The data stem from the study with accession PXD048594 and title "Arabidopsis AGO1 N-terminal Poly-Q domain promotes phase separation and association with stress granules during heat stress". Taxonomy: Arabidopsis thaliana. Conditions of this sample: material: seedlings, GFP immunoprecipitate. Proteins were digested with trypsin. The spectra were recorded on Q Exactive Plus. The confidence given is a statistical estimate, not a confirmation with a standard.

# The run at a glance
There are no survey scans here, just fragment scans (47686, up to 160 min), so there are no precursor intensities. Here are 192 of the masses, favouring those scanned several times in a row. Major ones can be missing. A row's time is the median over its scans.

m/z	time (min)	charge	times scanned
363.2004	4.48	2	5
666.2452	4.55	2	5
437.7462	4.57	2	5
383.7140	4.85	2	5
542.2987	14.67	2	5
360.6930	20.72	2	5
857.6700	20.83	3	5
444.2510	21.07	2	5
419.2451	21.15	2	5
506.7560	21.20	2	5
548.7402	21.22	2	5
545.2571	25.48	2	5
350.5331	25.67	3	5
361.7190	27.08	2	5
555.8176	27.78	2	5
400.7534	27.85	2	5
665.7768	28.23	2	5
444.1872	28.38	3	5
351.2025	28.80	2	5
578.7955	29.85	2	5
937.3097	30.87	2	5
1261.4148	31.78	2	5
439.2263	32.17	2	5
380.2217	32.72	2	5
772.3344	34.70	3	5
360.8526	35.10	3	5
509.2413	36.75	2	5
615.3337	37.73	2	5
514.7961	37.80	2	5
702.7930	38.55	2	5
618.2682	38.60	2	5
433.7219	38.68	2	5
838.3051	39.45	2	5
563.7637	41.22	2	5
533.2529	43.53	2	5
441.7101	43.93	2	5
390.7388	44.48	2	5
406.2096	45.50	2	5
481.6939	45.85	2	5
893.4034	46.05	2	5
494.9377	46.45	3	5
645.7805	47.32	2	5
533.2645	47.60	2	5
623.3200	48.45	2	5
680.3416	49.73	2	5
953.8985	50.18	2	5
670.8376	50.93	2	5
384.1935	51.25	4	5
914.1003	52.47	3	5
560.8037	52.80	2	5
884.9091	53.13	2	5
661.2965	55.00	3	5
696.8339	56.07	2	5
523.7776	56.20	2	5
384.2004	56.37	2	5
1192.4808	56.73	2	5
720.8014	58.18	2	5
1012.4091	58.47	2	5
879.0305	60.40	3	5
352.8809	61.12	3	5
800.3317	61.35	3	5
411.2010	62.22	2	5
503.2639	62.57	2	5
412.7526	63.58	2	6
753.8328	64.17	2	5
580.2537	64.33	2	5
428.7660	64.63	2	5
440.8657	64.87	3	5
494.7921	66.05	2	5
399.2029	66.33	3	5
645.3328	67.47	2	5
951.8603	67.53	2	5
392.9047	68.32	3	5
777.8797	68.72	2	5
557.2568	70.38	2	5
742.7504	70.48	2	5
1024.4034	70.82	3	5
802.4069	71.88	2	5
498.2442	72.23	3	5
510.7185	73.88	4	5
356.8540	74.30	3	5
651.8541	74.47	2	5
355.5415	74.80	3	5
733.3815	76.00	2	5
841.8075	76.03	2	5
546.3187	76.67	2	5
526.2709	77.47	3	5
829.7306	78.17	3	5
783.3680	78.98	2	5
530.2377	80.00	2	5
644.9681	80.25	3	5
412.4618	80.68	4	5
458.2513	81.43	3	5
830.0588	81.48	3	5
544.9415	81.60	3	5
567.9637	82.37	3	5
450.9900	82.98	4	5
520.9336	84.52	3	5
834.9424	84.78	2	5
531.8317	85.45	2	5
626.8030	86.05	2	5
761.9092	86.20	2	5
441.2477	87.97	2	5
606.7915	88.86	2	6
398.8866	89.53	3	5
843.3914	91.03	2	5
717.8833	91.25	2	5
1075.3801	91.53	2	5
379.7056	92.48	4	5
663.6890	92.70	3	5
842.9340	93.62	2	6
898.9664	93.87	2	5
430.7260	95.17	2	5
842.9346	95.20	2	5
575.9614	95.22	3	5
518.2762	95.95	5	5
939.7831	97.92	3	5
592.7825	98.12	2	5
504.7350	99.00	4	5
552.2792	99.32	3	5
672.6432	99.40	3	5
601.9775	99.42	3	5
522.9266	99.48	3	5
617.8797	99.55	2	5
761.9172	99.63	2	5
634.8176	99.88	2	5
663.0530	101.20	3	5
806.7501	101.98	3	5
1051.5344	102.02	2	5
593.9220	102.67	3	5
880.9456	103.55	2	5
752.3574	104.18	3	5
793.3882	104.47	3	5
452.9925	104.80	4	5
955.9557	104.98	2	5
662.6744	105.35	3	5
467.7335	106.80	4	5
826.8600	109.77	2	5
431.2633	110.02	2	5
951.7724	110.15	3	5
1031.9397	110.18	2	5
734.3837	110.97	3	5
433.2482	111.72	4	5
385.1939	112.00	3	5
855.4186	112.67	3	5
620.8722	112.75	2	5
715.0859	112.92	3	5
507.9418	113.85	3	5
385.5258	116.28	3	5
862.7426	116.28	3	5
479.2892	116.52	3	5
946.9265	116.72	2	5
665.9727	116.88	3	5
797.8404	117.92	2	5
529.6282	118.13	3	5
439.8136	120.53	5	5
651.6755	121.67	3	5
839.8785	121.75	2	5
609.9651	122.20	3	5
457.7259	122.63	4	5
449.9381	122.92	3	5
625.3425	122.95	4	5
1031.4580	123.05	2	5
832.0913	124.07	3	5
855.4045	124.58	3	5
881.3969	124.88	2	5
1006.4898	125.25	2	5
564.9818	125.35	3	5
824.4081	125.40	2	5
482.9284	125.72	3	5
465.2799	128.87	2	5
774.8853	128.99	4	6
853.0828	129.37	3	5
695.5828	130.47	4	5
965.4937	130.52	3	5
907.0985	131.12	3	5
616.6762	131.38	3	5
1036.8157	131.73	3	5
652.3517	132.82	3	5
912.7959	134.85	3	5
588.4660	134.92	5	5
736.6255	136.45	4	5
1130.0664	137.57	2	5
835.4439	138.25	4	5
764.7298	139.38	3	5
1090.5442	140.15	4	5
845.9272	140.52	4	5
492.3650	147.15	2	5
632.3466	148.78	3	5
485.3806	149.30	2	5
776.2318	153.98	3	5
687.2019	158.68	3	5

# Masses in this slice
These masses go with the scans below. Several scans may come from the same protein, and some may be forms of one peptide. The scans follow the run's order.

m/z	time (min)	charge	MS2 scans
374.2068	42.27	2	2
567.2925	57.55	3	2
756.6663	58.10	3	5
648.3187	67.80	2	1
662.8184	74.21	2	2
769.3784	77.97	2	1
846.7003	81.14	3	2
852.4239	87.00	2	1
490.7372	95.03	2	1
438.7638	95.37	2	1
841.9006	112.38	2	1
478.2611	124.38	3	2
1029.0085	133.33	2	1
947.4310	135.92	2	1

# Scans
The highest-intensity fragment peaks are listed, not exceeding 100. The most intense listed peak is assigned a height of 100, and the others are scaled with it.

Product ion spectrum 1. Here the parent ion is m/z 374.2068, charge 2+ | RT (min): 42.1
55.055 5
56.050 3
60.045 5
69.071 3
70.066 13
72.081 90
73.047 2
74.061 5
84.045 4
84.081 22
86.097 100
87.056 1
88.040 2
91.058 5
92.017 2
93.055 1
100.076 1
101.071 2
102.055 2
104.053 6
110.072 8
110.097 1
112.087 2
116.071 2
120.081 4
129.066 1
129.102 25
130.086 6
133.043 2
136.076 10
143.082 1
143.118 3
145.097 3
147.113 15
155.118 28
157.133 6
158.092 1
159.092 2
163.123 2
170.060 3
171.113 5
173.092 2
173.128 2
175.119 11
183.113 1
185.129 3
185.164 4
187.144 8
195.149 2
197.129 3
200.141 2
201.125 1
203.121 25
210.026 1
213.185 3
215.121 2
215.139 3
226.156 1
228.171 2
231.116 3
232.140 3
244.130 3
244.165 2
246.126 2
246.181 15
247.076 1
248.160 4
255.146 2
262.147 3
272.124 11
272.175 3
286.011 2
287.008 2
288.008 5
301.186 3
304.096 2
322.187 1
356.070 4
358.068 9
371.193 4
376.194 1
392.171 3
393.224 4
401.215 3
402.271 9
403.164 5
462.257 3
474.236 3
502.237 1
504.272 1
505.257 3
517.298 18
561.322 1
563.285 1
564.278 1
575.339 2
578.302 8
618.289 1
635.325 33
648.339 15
What it could be:
- VMDGVVK - 0.99
Protein: PME1 (AXX17_At4g13940, A0A178V019)
What each peak is: 72.081 [V immonium], 129.102 [y1-H2O], 203.121 [a2], 84.081 [K-NH3 immonium], 517.298 [y5], 147.113 [y1], 648.339 [y6], 246.181 [y2], 272.124 [internal DGV], 402.271 [y4], 130.086 [y1-NH3], 104.053 [M immonium], 403.164 [b4], 371.193 [internal DGVV], 231.116 [b2], 474.236 [a5], 88.040 [D immonium], 304.096 [internal MDG], 228.171 [y2-H2O], 502.237 [b5]

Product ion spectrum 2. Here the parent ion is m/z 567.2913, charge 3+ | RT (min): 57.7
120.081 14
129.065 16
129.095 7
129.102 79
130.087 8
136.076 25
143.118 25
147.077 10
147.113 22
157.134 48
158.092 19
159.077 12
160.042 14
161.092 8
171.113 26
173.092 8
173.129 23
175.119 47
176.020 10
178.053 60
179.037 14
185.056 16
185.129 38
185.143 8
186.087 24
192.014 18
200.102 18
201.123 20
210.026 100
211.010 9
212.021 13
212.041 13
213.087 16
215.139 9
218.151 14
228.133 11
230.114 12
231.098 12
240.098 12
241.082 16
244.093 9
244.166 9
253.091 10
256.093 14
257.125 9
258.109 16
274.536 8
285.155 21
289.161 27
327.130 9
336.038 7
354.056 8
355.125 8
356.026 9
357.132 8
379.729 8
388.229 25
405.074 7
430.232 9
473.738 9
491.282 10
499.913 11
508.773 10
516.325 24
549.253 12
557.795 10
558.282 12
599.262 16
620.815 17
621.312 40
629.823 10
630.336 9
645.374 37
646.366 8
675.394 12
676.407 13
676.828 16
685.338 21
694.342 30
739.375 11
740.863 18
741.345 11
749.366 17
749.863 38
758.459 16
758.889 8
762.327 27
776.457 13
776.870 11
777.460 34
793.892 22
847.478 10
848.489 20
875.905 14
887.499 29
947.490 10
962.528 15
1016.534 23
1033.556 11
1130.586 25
What it could be:
- LAQEQNEEIEKVNR - 0.99
Protein: Pre-mRNA-splicing factor SPF27 homolog (MOS4, Q949S9)
What each peak is: 157.134 [a2], 175.119 [y1], 621.312 [y10-NH3²⁺], 749.863 [y12-NH3²⁺], 185.129 [b2], 645.374 [y5], 694.342 [y11²⁺], 887.499 [y7], 289.161 [y2], 388.229 [y3], 1130.586 [y9], 516.325 [y4], 1016.534 [y8], 793.892 [y13²⁺], 685.338 [y11-H2O²⁺], 158.092 [y1-NH3], 749.366 [y12-H2O²⁺], 620.815 [y10-H2O²⁺], 758.459 [y6], 629.823 [y10²⁺], 508.773 [y8²⁺], 379.729 [y6²⁺]

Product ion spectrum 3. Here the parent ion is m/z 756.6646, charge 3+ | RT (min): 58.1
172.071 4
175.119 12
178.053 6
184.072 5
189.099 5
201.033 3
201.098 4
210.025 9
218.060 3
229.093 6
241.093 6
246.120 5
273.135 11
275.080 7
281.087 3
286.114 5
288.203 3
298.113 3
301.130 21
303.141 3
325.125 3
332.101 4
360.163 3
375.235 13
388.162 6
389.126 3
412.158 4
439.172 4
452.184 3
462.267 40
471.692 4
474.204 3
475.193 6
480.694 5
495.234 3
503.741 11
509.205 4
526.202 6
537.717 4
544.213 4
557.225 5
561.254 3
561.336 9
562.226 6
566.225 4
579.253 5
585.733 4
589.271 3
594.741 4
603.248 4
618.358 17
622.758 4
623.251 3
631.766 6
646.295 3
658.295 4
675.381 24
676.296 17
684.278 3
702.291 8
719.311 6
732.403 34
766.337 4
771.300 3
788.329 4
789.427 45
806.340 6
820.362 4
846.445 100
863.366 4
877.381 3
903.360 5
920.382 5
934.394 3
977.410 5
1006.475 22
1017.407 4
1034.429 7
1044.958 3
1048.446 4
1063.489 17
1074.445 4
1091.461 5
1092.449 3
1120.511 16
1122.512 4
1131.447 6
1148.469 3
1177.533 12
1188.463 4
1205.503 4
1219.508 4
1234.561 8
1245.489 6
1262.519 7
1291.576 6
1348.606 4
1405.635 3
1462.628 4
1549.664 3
What it could be:
- HYSSSRSGGGGGGGGC[Carbamidomethyl]GGGGGVSSLR via the M+1 peak - 0.90
Protein: Keratin, type I cytoskeletal 10 (KRT10, P13645, Homo sapiens) (or a close relative), a common contaminant
What each peak is: 846.445 [y10], 789.427 [y9], 462.267 [y4], 732.403 [y8], 675.381 [y7], 1006.475 [y11], 301.130 [b2], 1063.489 [y12], 618.358 [y6], 1120.511 [y13], 375.235 [y3], 1177.533 [y14], 175.119 [y1], 503.741 [y11²⁺], 273.135 [a2], 561.336 [y5], 1234.561 [y15], 275.080 [internal GGC[Carbamidomethyl]], 562.226 [b5], 229.093 [b4-H2O²⁺], 475.193 [b4], 1291.576 [y16], 388.162 [b3], 544.213 [b5-H2O], 766.337 [y20-H2O²⁺], 622.758 [b15-NH3²⁺], 172.071 [internal GGG], 788.329 [b7-NH3], 1462.628 [y19], 332.101 [internal GGGC[Carbamidomethyl]], 1348.606 [y17], 288.203 [y2], 1405.635 [y18], 360.163 [a3], 218.060 [internal GC[Carbamidomethyl]], 646.295 [y16²⁺], 495.234 [y11-NH3²⁺], 1549.664 [y20], 589.271 [y14²⁺]

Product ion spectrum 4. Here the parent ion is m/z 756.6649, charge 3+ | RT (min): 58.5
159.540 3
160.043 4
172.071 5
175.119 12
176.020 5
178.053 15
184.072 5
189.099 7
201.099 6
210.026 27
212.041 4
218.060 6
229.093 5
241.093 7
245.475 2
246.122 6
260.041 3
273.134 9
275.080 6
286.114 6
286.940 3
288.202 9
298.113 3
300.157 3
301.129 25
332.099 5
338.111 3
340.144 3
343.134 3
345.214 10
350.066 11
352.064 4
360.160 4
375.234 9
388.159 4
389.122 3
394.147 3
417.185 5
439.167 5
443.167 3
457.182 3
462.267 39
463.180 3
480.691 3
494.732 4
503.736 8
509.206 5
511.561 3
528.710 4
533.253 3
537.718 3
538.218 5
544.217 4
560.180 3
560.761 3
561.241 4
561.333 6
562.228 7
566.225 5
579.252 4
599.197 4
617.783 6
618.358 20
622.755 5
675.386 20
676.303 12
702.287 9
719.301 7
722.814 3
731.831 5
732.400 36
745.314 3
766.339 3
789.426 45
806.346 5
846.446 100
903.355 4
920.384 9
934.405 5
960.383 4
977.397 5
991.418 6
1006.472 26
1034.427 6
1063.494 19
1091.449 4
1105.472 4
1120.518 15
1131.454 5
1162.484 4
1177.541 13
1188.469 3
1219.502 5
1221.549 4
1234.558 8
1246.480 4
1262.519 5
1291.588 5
What it could be:
- HYSSSRSGGGGGGGGC[Carbamidomethyl]GGGGGVSSLR via the M+1 peak - 0.90
Protein: Keratin, type I cytoskeletal 10 (KRT10, P13645, Homo sapiens) (or a close relative), a common contaminant
What each peak is: 846.446 [y10], 789.426 [y9], 462.267 [y4], 732.400 [y8], 1006.472 [y11], 301.129 [b2], 618.358 [y6], 675.386 [y7], 1063.494 [y12], 1120.518 [y13], 1177.541 [y14], 175.119 [y1], 375.234 [y3], 702.287 [b16-H2O²⁺], 273.134 [a2], 288.202 [y2], 1234.558 [y15], 503.736 [y11²⁺], 562.228 [b5], 218.060 [internal GC[Carbamidomethyl]], 275.080 [internal GGC[Carbamidomethyl]], 561.333 [y5], 617.783 [y15²⁺], 1291.588 [y16], 172.071 [internal GGG], 622.755 [b15-NH3²⁺], 731.831 [y19²⁺], 229.093 [b4-H2O²⁺], 544.217 [b5-H2O], 388.159 [b3], 494.732 [y11-H2O²⁺], 560.761 [y13²⁺], 766.339 [y20-H2O²⁺], 457.182 [b4-H2O], 722.814 [y19-H2O²⁺]

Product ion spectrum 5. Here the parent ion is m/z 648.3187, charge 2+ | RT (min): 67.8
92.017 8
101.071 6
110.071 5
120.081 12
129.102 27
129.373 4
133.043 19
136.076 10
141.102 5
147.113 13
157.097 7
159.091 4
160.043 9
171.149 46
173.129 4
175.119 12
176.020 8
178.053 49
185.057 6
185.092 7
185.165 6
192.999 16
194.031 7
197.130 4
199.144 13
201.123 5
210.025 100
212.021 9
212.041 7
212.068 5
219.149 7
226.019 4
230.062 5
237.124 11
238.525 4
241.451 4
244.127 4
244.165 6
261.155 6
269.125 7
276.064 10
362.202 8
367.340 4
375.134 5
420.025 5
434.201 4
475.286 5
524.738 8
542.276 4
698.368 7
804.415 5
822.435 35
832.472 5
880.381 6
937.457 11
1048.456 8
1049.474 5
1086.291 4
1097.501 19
What it could be:
- VVC[Carbamidomethyl]DPSYLTNK - 0.99
Protein: Guanosine nucleotide diphosphate dissociation inhibitor 1 (GDI1, Q96254)
What each peak is: 171.149 [a2], 822.435 [y7], 129.102 [y1-H2O], 1097.501 [y9], 133.043 [C(cam) immonium], 199.144 [b2], 147.113 [y1], 937.457 [y8], 136.076 [Y immonium], 362.202 [y3], 261.155 [y2], 804.415 [y7-H2O], 375.134 [internal VC[Carbamidomethyl]D], 475.286 [y4], 244.127 [y2-NH3]

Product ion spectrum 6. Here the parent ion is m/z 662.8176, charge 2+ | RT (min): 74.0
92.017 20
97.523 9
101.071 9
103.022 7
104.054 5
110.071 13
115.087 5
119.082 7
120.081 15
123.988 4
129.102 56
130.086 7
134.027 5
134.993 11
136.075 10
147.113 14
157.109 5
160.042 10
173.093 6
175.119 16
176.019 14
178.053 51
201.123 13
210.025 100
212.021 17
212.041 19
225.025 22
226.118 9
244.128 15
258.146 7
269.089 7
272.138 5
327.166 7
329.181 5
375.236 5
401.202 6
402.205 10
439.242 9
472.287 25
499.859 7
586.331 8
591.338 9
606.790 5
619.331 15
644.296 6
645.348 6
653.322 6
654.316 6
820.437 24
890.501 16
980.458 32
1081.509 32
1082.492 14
What it could be:
- SGVTC[Carbamidomethyl]SFNPVTR - 0.99
Protein: F-box/kelch-repeat protein At1g23390 (At1g23390, Q9LDE3)
What each peak is: 1081.509 [y9], 980.458 [y8], 472.287 [y4], 820.437 [y7], 175.119 [y1], 120.081 [F immonium], 244.128 [b3], 402.205 [y7-NH3²⁺], 226.118 [b3-H2O], 586.331 [y5], 258.146 [internal GVT], 327.166 [b4-H2O], 654.316 [prec-NH3²⁺], 157.109 [y1-H2O], 375.236 [y3]

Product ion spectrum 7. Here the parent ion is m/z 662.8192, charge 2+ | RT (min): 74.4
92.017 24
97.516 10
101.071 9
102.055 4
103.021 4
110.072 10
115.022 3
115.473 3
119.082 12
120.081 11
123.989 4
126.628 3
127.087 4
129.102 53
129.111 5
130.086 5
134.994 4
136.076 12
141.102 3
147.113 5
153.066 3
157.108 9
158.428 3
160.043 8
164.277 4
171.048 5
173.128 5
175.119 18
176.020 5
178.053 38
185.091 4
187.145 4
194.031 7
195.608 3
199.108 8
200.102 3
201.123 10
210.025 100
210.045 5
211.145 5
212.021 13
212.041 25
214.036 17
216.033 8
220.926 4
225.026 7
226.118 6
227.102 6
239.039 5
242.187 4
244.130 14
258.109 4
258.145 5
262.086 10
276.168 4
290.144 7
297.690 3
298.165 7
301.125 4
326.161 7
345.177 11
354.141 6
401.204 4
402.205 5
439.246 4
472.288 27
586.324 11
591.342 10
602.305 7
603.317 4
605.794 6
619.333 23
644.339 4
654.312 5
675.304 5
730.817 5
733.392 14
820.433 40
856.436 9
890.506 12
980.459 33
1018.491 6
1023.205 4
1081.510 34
Same precursor as scan 6 and at about the same time. Shared peaks include that scan's b3, y1, y4, y5, y7, y8 and y9.
What it could be:
- SGVTC[Carbamidomethyl]SFNPVTR - 0.99
Protein: F-box/kelch-repeat protein At1g23390 (At1g23390, Q9LDE3)
What each peak is: 820.433 [y7], 1081.510 [y9], 980.459 [y8], 472.288 [y4], 175.119 [y1], 733.392 [y6], 244.130 [b3], 586.324 [y5], 120.081 [F immonium], 345.177 [b4], 157.108 [y1-H2O], 226.118 [b3-H2O], 402.205 [y7-NH3²⁺], 258.145 [internal GVT], 654.312 [prec-NH3²⁺], 276.168 [y2]

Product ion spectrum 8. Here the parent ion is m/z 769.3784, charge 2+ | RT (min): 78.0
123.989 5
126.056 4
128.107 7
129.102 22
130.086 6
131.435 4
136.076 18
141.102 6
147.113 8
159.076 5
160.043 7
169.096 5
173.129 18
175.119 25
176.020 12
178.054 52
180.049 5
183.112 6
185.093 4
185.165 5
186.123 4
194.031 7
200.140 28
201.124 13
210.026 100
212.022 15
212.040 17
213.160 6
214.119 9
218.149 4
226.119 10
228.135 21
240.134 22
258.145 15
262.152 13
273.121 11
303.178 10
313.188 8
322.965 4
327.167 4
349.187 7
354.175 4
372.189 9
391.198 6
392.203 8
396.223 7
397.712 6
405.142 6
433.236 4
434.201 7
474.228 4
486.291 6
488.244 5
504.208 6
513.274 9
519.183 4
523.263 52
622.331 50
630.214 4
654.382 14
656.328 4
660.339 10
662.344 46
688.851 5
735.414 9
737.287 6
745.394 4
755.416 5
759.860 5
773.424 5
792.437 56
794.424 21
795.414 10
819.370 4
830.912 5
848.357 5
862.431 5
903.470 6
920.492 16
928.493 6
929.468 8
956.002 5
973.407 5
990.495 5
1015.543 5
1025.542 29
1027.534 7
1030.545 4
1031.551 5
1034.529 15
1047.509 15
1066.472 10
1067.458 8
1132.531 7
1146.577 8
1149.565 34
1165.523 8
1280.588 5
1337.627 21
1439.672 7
What it could be:
- VTGMDNQGIVGYQR - 0.99
Protein: Syntaxin-51 (SYP51, Q9SA23)
What each peak is: 792.437 [y7], 523.263 [y4], 622.331 [y5], 1149.565 [y10], 175.119 [y1], 240.134 [b3-H2O], 1337.627 [y12], 136.076 [Y immonium], 173.129 [a2], 920.492 [y8], 258.145 [b3], 1034.529 [y9], 201.124 [b2], 303.178 [y2], 735.414 [y6], 1132.531 [y10-NH3], 903.470 [y8-NH3], 405.142 [internal TGMD], 183.112 [b2-H2O], 504.208 [b5]

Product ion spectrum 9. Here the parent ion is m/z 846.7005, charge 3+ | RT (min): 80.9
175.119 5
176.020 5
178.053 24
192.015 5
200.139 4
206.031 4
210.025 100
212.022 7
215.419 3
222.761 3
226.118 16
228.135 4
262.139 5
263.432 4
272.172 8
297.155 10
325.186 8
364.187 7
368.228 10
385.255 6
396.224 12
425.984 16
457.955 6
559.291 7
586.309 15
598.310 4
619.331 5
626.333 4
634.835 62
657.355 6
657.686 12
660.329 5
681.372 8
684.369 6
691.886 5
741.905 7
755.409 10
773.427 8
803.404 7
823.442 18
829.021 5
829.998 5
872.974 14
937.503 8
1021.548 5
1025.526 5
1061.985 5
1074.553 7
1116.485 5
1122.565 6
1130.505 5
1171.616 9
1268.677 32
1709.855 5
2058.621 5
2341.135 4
What it could be: unidentified

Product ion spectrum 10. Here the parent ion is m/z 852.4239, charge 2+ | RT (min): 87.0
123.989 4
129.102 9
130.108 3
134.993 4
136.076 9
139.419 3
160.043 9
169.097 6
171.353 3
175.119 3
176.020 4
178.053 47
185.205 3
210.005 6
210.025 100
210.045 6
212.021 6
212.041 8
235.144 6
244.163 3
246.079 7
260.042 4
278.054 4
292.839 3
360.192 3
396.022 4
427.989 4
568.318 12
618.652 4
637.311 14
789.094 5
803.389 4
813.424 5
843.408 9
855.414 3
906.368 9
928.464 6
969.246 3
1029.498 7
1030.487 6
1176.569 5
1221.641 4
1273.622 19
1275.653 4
What it could be:
- VYPAPFTDSSAPPQAR - 0.99
Protein: Cellulose synthase A catalytic subunit 2 [UDP-forming] (CESA2, O48947)
What each peak is: 1273.622 [y12], 637.311 [y12²⁺], 568.318 [y5], 843.408 [prec-H2O²⁺], 136.076 [Y immonium], 1029.498 [y10], 235.144 [a2], 813.424 [y8], 1176.569 [y11], 175.119 [y1], 360.192 [b3]

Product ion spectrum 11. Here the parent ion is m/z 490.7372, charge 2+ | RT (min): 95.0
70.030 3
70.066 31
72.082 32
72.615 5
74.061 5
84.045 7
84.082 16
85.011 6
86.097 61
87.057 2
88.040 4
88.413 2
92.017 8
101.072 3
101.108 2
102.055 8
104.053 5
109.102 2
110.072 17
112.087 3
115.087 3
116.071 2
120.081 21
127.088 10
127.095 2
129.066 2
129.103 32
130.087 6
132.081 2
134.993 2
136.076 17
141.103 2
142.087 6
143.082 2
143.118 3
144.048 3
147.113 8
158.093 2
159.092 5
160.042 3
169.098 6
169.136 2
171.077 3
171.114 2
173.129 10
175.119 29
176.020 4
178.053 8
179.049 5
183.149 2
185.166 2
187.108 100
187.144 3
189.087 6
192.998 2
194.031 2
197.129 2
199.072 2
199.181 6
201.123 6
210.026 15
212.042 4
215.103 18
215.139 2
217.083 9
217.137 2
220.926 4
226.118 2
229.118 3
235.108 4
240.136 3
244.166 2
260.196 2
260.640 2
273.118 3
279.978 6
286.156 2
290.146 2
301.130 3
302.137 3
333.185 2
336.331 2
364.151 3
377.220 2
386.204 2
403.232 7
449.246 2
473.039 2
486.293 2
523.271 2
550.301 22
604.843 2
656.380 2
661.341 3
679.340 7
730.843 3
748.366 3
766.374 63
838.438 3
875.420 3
What it could be:
- DVSEFLDR - 0.99
Protein: Probable sucrose-phosphatase 3b (SPP3B, Q93XN8)
What each peak is: 187.108 [a2], 766.374 [y6], 86.097 [L/I immonium], 72.082 [V immonium], 175.119 [y1], 550.301 [y4], 120.081 [F immonium], 215.103 [b2], 217.083 [internal SE], 102.055 [E immonium], 403.232 [y3], 84.045 [E-H2O immonium], 679.340 [y5], 201.123 [internal LD-CO], 189.087 [internal SE-CO], 88.040 [a1], 364.151 [internal SEF], 229.118 [internal LD], 748.366 [y6-H2O], 302.137 [b3], 273.118 [y2-NH3], 112.087 [R-NH3 immonium], 199.072 [internal SE-H2O], 290.146 [y2], 386.204 [y3-NH3], 158.093 [y1-NH3]

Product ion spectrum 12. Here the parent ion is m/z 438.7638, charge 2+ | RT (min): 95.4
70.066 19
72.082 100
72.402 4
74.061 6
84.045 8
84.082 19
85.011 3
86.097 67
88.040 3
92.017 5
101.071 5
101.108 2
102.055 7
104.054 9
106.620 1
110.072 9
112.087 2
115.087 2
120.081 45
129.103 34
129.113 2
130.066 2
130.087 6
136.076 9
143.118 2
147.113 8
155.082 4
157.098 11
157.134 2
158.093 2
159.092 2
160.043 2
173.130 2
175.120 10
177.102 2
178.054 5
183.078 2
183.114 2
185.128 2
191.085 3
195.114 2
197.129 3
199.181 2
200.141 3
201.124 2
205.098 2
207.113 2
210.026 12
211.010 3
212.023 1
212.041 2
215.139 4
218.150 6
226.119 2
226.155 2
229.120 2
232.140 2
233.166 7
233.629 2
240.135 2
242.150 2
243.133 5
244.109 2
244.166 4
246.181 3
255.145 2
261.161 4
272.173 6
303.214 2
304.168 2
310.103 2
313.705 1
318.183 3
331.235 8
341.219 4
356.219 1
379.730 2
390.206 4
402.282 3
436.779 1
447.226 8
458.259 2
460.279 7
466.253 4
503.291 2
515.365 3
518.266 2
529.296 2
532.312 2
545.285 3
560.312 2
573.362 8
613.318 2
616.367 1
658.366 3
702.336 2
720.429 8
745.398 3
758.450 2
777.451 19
What it could be:
- VGFLEIAK - 0.99
Protein: hypothetical protein (At4g34290, A0A178UX40)
What each peak is: 72.082 [V immonium], 86.097 [L/I immonium], 120.081 [F immonium], 129.103 [a2], 777.451 [y7], 84.082 [K-NH3 immonium], 157.098 [b2], 147.113 [y1], 84.045 [E-H2O immonium], 573.362 [y5], 447.226 [internal GFLE], 720.429 [y6], 331.235 [y3], 102.055 [E immonium], 233.166 [internal FL-CO], 460.279 [y4], 218.150 [y2], 130.087 [y1-NH3], 243.133 [internal LE], 390.206 [internal FLE], 261.161 [internal FL], 215.139 [internal LE-CO], 318.183 [internal GFL], 200.141 [y2-H2O], 157.134 [internal IA-CO], 201.124 [y2-NH3], 205.098 [internal GF], 304.168 [b3], 177.102 [internal GF-CO], 503.291 [internal FLEI], 101.108 [K immonium], 185.128 [internal IA], 356.219 [internal LEI]

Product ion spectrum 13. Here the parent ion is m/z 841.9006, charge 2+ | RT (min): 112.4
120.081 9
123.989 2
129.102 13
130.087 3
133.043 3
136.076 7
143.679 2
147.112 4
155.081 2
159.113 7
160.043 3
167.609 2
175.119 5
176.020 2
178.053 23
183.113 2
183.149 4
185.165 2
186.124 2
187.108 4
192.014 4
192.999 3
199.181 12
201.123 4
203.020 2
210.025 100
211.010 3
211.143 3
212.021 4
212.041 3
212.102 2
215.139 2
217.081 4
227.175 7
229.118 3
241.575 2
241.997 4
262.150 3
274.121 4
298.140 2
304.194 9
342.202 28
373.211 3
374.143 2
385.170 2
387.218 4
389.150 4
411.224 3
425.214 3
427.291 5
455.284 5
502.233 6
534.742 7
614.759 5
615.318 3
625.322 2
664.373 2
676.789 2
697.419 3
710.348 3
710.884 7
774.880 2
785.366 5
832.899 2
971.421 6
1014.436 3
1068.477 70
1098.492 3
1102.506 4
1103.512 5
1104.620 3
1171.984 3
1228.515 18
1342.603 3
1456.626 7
What it could be:
- LLDLC[Carbamidomethyl]PGEC[Carbamidomethyl]SLYSR - 0.99
Protein: F-box/kelch-repeat protein At1g23390 (At1g23390, Q9LDE3)
What each peak is: 1068.477 [y9], 342.202 [b3], 1228.515 [y10], 199.181 [a2], 1456.626 [y12], 227.175 [b2], 534.742 [y9²⁺], 136.076 [Y immonium], 971.421 [y8], 502.233 [internal LDLC[Carbamidomethyl]], 427.291 [a4], 175.119 [y1], 614.759 [y10²⁺], 455.284 [b4], 785.366 [y6], 389.150 [internal DLC[Carbamidomethyl]], 133.043 [C(cam) immonium], 262.150 [y2], 425.214 [y3], 615.318 [b5], 625.322 [y5], 832.899 [prec-H2O²⁺]

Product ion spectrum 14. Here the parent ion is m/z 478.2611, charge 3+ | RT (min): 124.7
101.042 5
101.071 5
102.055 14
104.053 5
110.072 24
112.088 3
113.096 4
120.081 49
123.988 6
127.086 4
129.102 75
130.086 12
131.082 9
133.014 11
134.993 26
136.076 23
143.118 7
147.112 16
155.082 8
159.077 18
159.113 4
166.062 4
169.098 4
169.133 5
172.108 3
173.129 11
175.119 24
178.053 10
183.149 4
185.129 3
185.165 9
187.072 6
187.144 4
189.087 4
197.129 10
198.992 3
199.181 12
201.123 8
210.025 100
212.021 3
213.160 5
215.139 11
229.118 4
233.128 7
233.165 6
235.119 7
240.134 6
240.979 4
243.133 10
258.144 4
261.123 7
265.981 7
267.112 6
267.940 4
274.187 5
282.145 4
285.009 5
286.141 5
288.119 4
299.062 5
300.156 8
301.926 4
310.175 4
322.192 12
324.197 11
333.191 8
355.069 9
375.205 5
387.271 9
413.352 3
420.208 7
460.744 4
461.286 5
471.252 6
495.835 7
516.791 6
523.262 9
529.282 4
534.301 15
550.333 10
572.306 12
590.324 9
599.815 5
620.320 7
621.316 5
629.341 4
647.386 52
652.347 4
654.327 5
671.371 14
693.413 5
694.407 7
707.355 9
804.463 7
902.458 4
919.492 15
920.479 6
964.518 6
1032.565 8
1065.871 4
What it could be:
- TGELIDTIEKWK - 0.90
Protein: Large ribosomal subunit protein uL24c (RPL24, P92959)
What each peak is: 129.102 [y1-H2O], 159.077 [b2], 147.112 [y1], 919.492 [y7], 102.055 [E immonium], 130.086 [y1-NH3], 131.082 [a2], 590.324 [y4], 1032.565 [y8], 333.191 [y2], 804.463 [y6], 516.791 [y8²⁺], 461.286 [y3], 629.341 [y10-NH3²⁺], 902.458 [y7-NH3], 288.119 [b3]
Likely also present: SLKQDVLPYLVR [z=3] - 175.119 [y1], 201.123 [b2], 274.187 [y2], 387.271 [y3], 550.333 [y4], 572.306 [b5], 647.386 [y5], 671.371 [b6]

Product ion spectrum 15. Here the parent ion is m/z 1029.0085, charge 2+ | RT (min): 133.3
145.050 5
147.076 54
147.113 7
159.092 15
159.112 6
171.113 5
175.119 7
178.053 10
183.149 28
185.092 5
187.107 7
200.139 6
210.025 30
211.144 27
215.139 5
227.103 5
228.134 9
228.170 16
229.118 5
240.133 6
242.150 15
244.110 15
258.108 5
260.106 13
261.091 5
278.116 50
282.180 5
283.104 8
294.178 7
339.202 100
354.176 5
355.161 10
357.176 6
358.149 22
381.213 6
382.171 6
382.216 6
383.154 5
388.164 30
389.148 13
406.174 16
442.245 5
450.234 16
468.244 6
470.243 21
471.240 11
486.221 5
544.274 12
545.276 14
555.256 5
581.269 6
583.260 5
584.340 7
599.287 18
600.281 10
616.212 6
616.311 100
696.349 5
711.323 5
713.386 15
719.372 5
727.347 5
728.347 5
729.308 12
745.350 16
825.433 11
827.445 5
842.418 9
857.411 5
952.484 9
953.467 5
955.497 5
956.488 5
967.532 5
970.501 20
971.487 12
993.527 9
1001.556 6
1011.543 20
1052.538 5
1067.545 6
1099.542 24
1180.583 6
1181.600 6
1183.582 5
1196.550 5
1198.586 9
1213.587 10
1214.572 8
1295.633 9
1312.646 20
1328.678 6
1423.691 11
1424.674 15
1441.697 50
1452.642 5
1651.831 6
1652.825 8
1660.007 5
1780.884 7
What it could be:
- GWNLEEKLENVEPLQMQ - 0.99
Protein: Pre-mRNA-splicing factor SPF27 homolog (MOS4, Q949S9)
What each peak is: 616.311 [y5], 339.202 [internal PLQ], 147.076 [y1], 278.116 [y2], 1441.697 [b12], 388.164 [y3-H2O], 183.149 [internal PL-CO], 211.144 [internal PL], 1099.542 [b9], 358.149 [b3], 470.243 [internal PLQM], 1312.646 [b11], 970.501 [b8], 599.287 [y5-NH3], 745.350 [y6], 406.174 [y3], 242.150 [internal LQ], 244.110 [b2], 159.092 [W immonium], 1424.674 [b12-NH3], 260.106 [y2-H2O], 389.148 [y3-NH3], 729.308 [b6], 471.240 [b4], 1423.691 [b12-H2O], 1213.587 [b10], 600.281 [b5], 1295.633 [b11-NH3], 952.484 [b8-H2O], 228.134 [internal NL], 1652.825 [b14 isotope], 1651.831 [b14], 200.139 [internal NL-CO], 1328.678 [y11], 468.244 [internal EPLQ], 357.176 [internal NLE], 711.323 [b6-H2O], 857.411 [b7], 727.347 [y6-H2O], 583.260 [b5-NH3], 229.118 [internal VE], 953.467 [b8-NH3], 227.103 [internal EP], 1196.550 [b10-NH3], 261.091 [y2-NH3], 1183.582 [y10-NH3], 486.221 [internal NLEE]

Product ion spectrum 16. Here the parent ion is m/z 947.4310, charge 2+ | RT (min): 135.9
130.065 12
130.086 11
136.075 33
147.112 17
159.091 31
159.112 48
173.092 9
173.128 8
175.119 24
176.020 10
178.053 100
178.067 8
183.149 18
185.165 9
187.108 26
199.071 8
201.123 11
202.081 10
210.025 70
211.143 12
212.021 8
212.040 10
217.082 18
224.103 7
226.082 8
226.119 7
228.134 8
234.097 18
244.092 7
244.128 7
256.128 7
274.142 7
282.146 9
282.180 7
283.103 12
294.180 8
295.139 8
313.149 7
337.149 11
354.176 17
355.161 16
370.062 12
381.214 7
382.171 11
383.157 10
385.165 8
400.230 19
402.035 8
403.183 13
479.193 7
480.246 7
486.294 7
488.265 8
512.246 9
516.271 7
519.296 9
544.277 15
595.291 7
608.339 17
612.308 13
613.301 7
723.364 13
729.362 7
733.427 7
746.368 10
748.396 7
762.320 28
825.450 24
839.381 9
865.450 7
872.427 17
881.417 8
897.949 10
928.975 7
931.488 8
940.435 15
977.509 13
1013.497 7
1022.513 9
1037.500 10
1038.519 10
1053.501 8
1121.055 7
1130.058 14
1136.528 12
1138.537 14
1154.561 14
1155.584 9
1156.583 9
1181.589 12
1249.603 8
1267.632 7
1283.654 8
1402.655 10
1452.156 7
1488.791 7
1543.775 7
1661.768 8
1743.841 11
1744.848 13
What it could be: unknown

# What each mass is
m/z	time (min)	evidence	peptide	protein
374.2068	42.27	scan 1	VMDGVVK	PME1 (A0A178V019)
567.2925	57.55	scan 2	LAQEQNEEIEKVNR	MOS4
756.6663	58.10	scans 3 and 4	HYSSSRSGGGGGGGGC[Carbamidomethyl]GGGGGVSSLR via the M+1 peak	KRT10 of Homo sapiens (or a close relative), a contaminant
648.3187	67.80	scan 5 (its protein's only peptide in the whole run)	VVC[Carbamidomethyl]DPSYLTNK	GDI1 (rests on one peptide)
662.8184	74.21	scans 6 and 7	SGVTC[Carbamidomethyl]SFNPVTR	At1g23390
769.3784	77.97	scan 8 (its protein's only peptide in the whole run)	VTGMDNQGIVGYQR	SYP51 (rests on one peptide)
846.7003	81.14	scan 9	unlabelled	-
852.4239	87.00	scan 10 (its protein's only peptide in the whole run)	VYPAPFTDSSAPPQAR	CESA2 (rests on one peptide)
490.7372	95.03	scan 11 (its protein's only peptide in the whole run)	DVSEFLDR	SPP3B (rests on one peptide)
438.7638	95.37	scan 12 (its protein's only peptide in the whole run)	VGFLEIAK	hypothetical protein (A0A178UX40) (rests on one peptide)
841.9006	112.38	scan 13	LLDLC[Carbamidomethyl]PGEC[Carbamidomethyl]SLYSR	At1g23390
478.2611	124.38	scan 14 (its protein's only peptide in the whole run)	TGELIDTIEKWK	RPL24 (rests on one peptide)
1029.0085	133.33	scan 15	GWNLEEKLENVEPLQMQ	MOS4
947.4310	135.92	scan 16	unlabelled	-

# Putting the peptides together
- Scans 2 and 15: 2 peptides of Pre-mRNA-splicing factor SPF27 homolog (MOS4, Q949S9). These scans cover residues 172-185 and 237-253 of its 253 residues.
- Scans 6, 7 and 13: 2 peptides of F-box/kelch-repeat protein At1g23390 (At1g23390, Q9LDE3). These scans cover residues 219-230 and 235-248 of its 394 residues.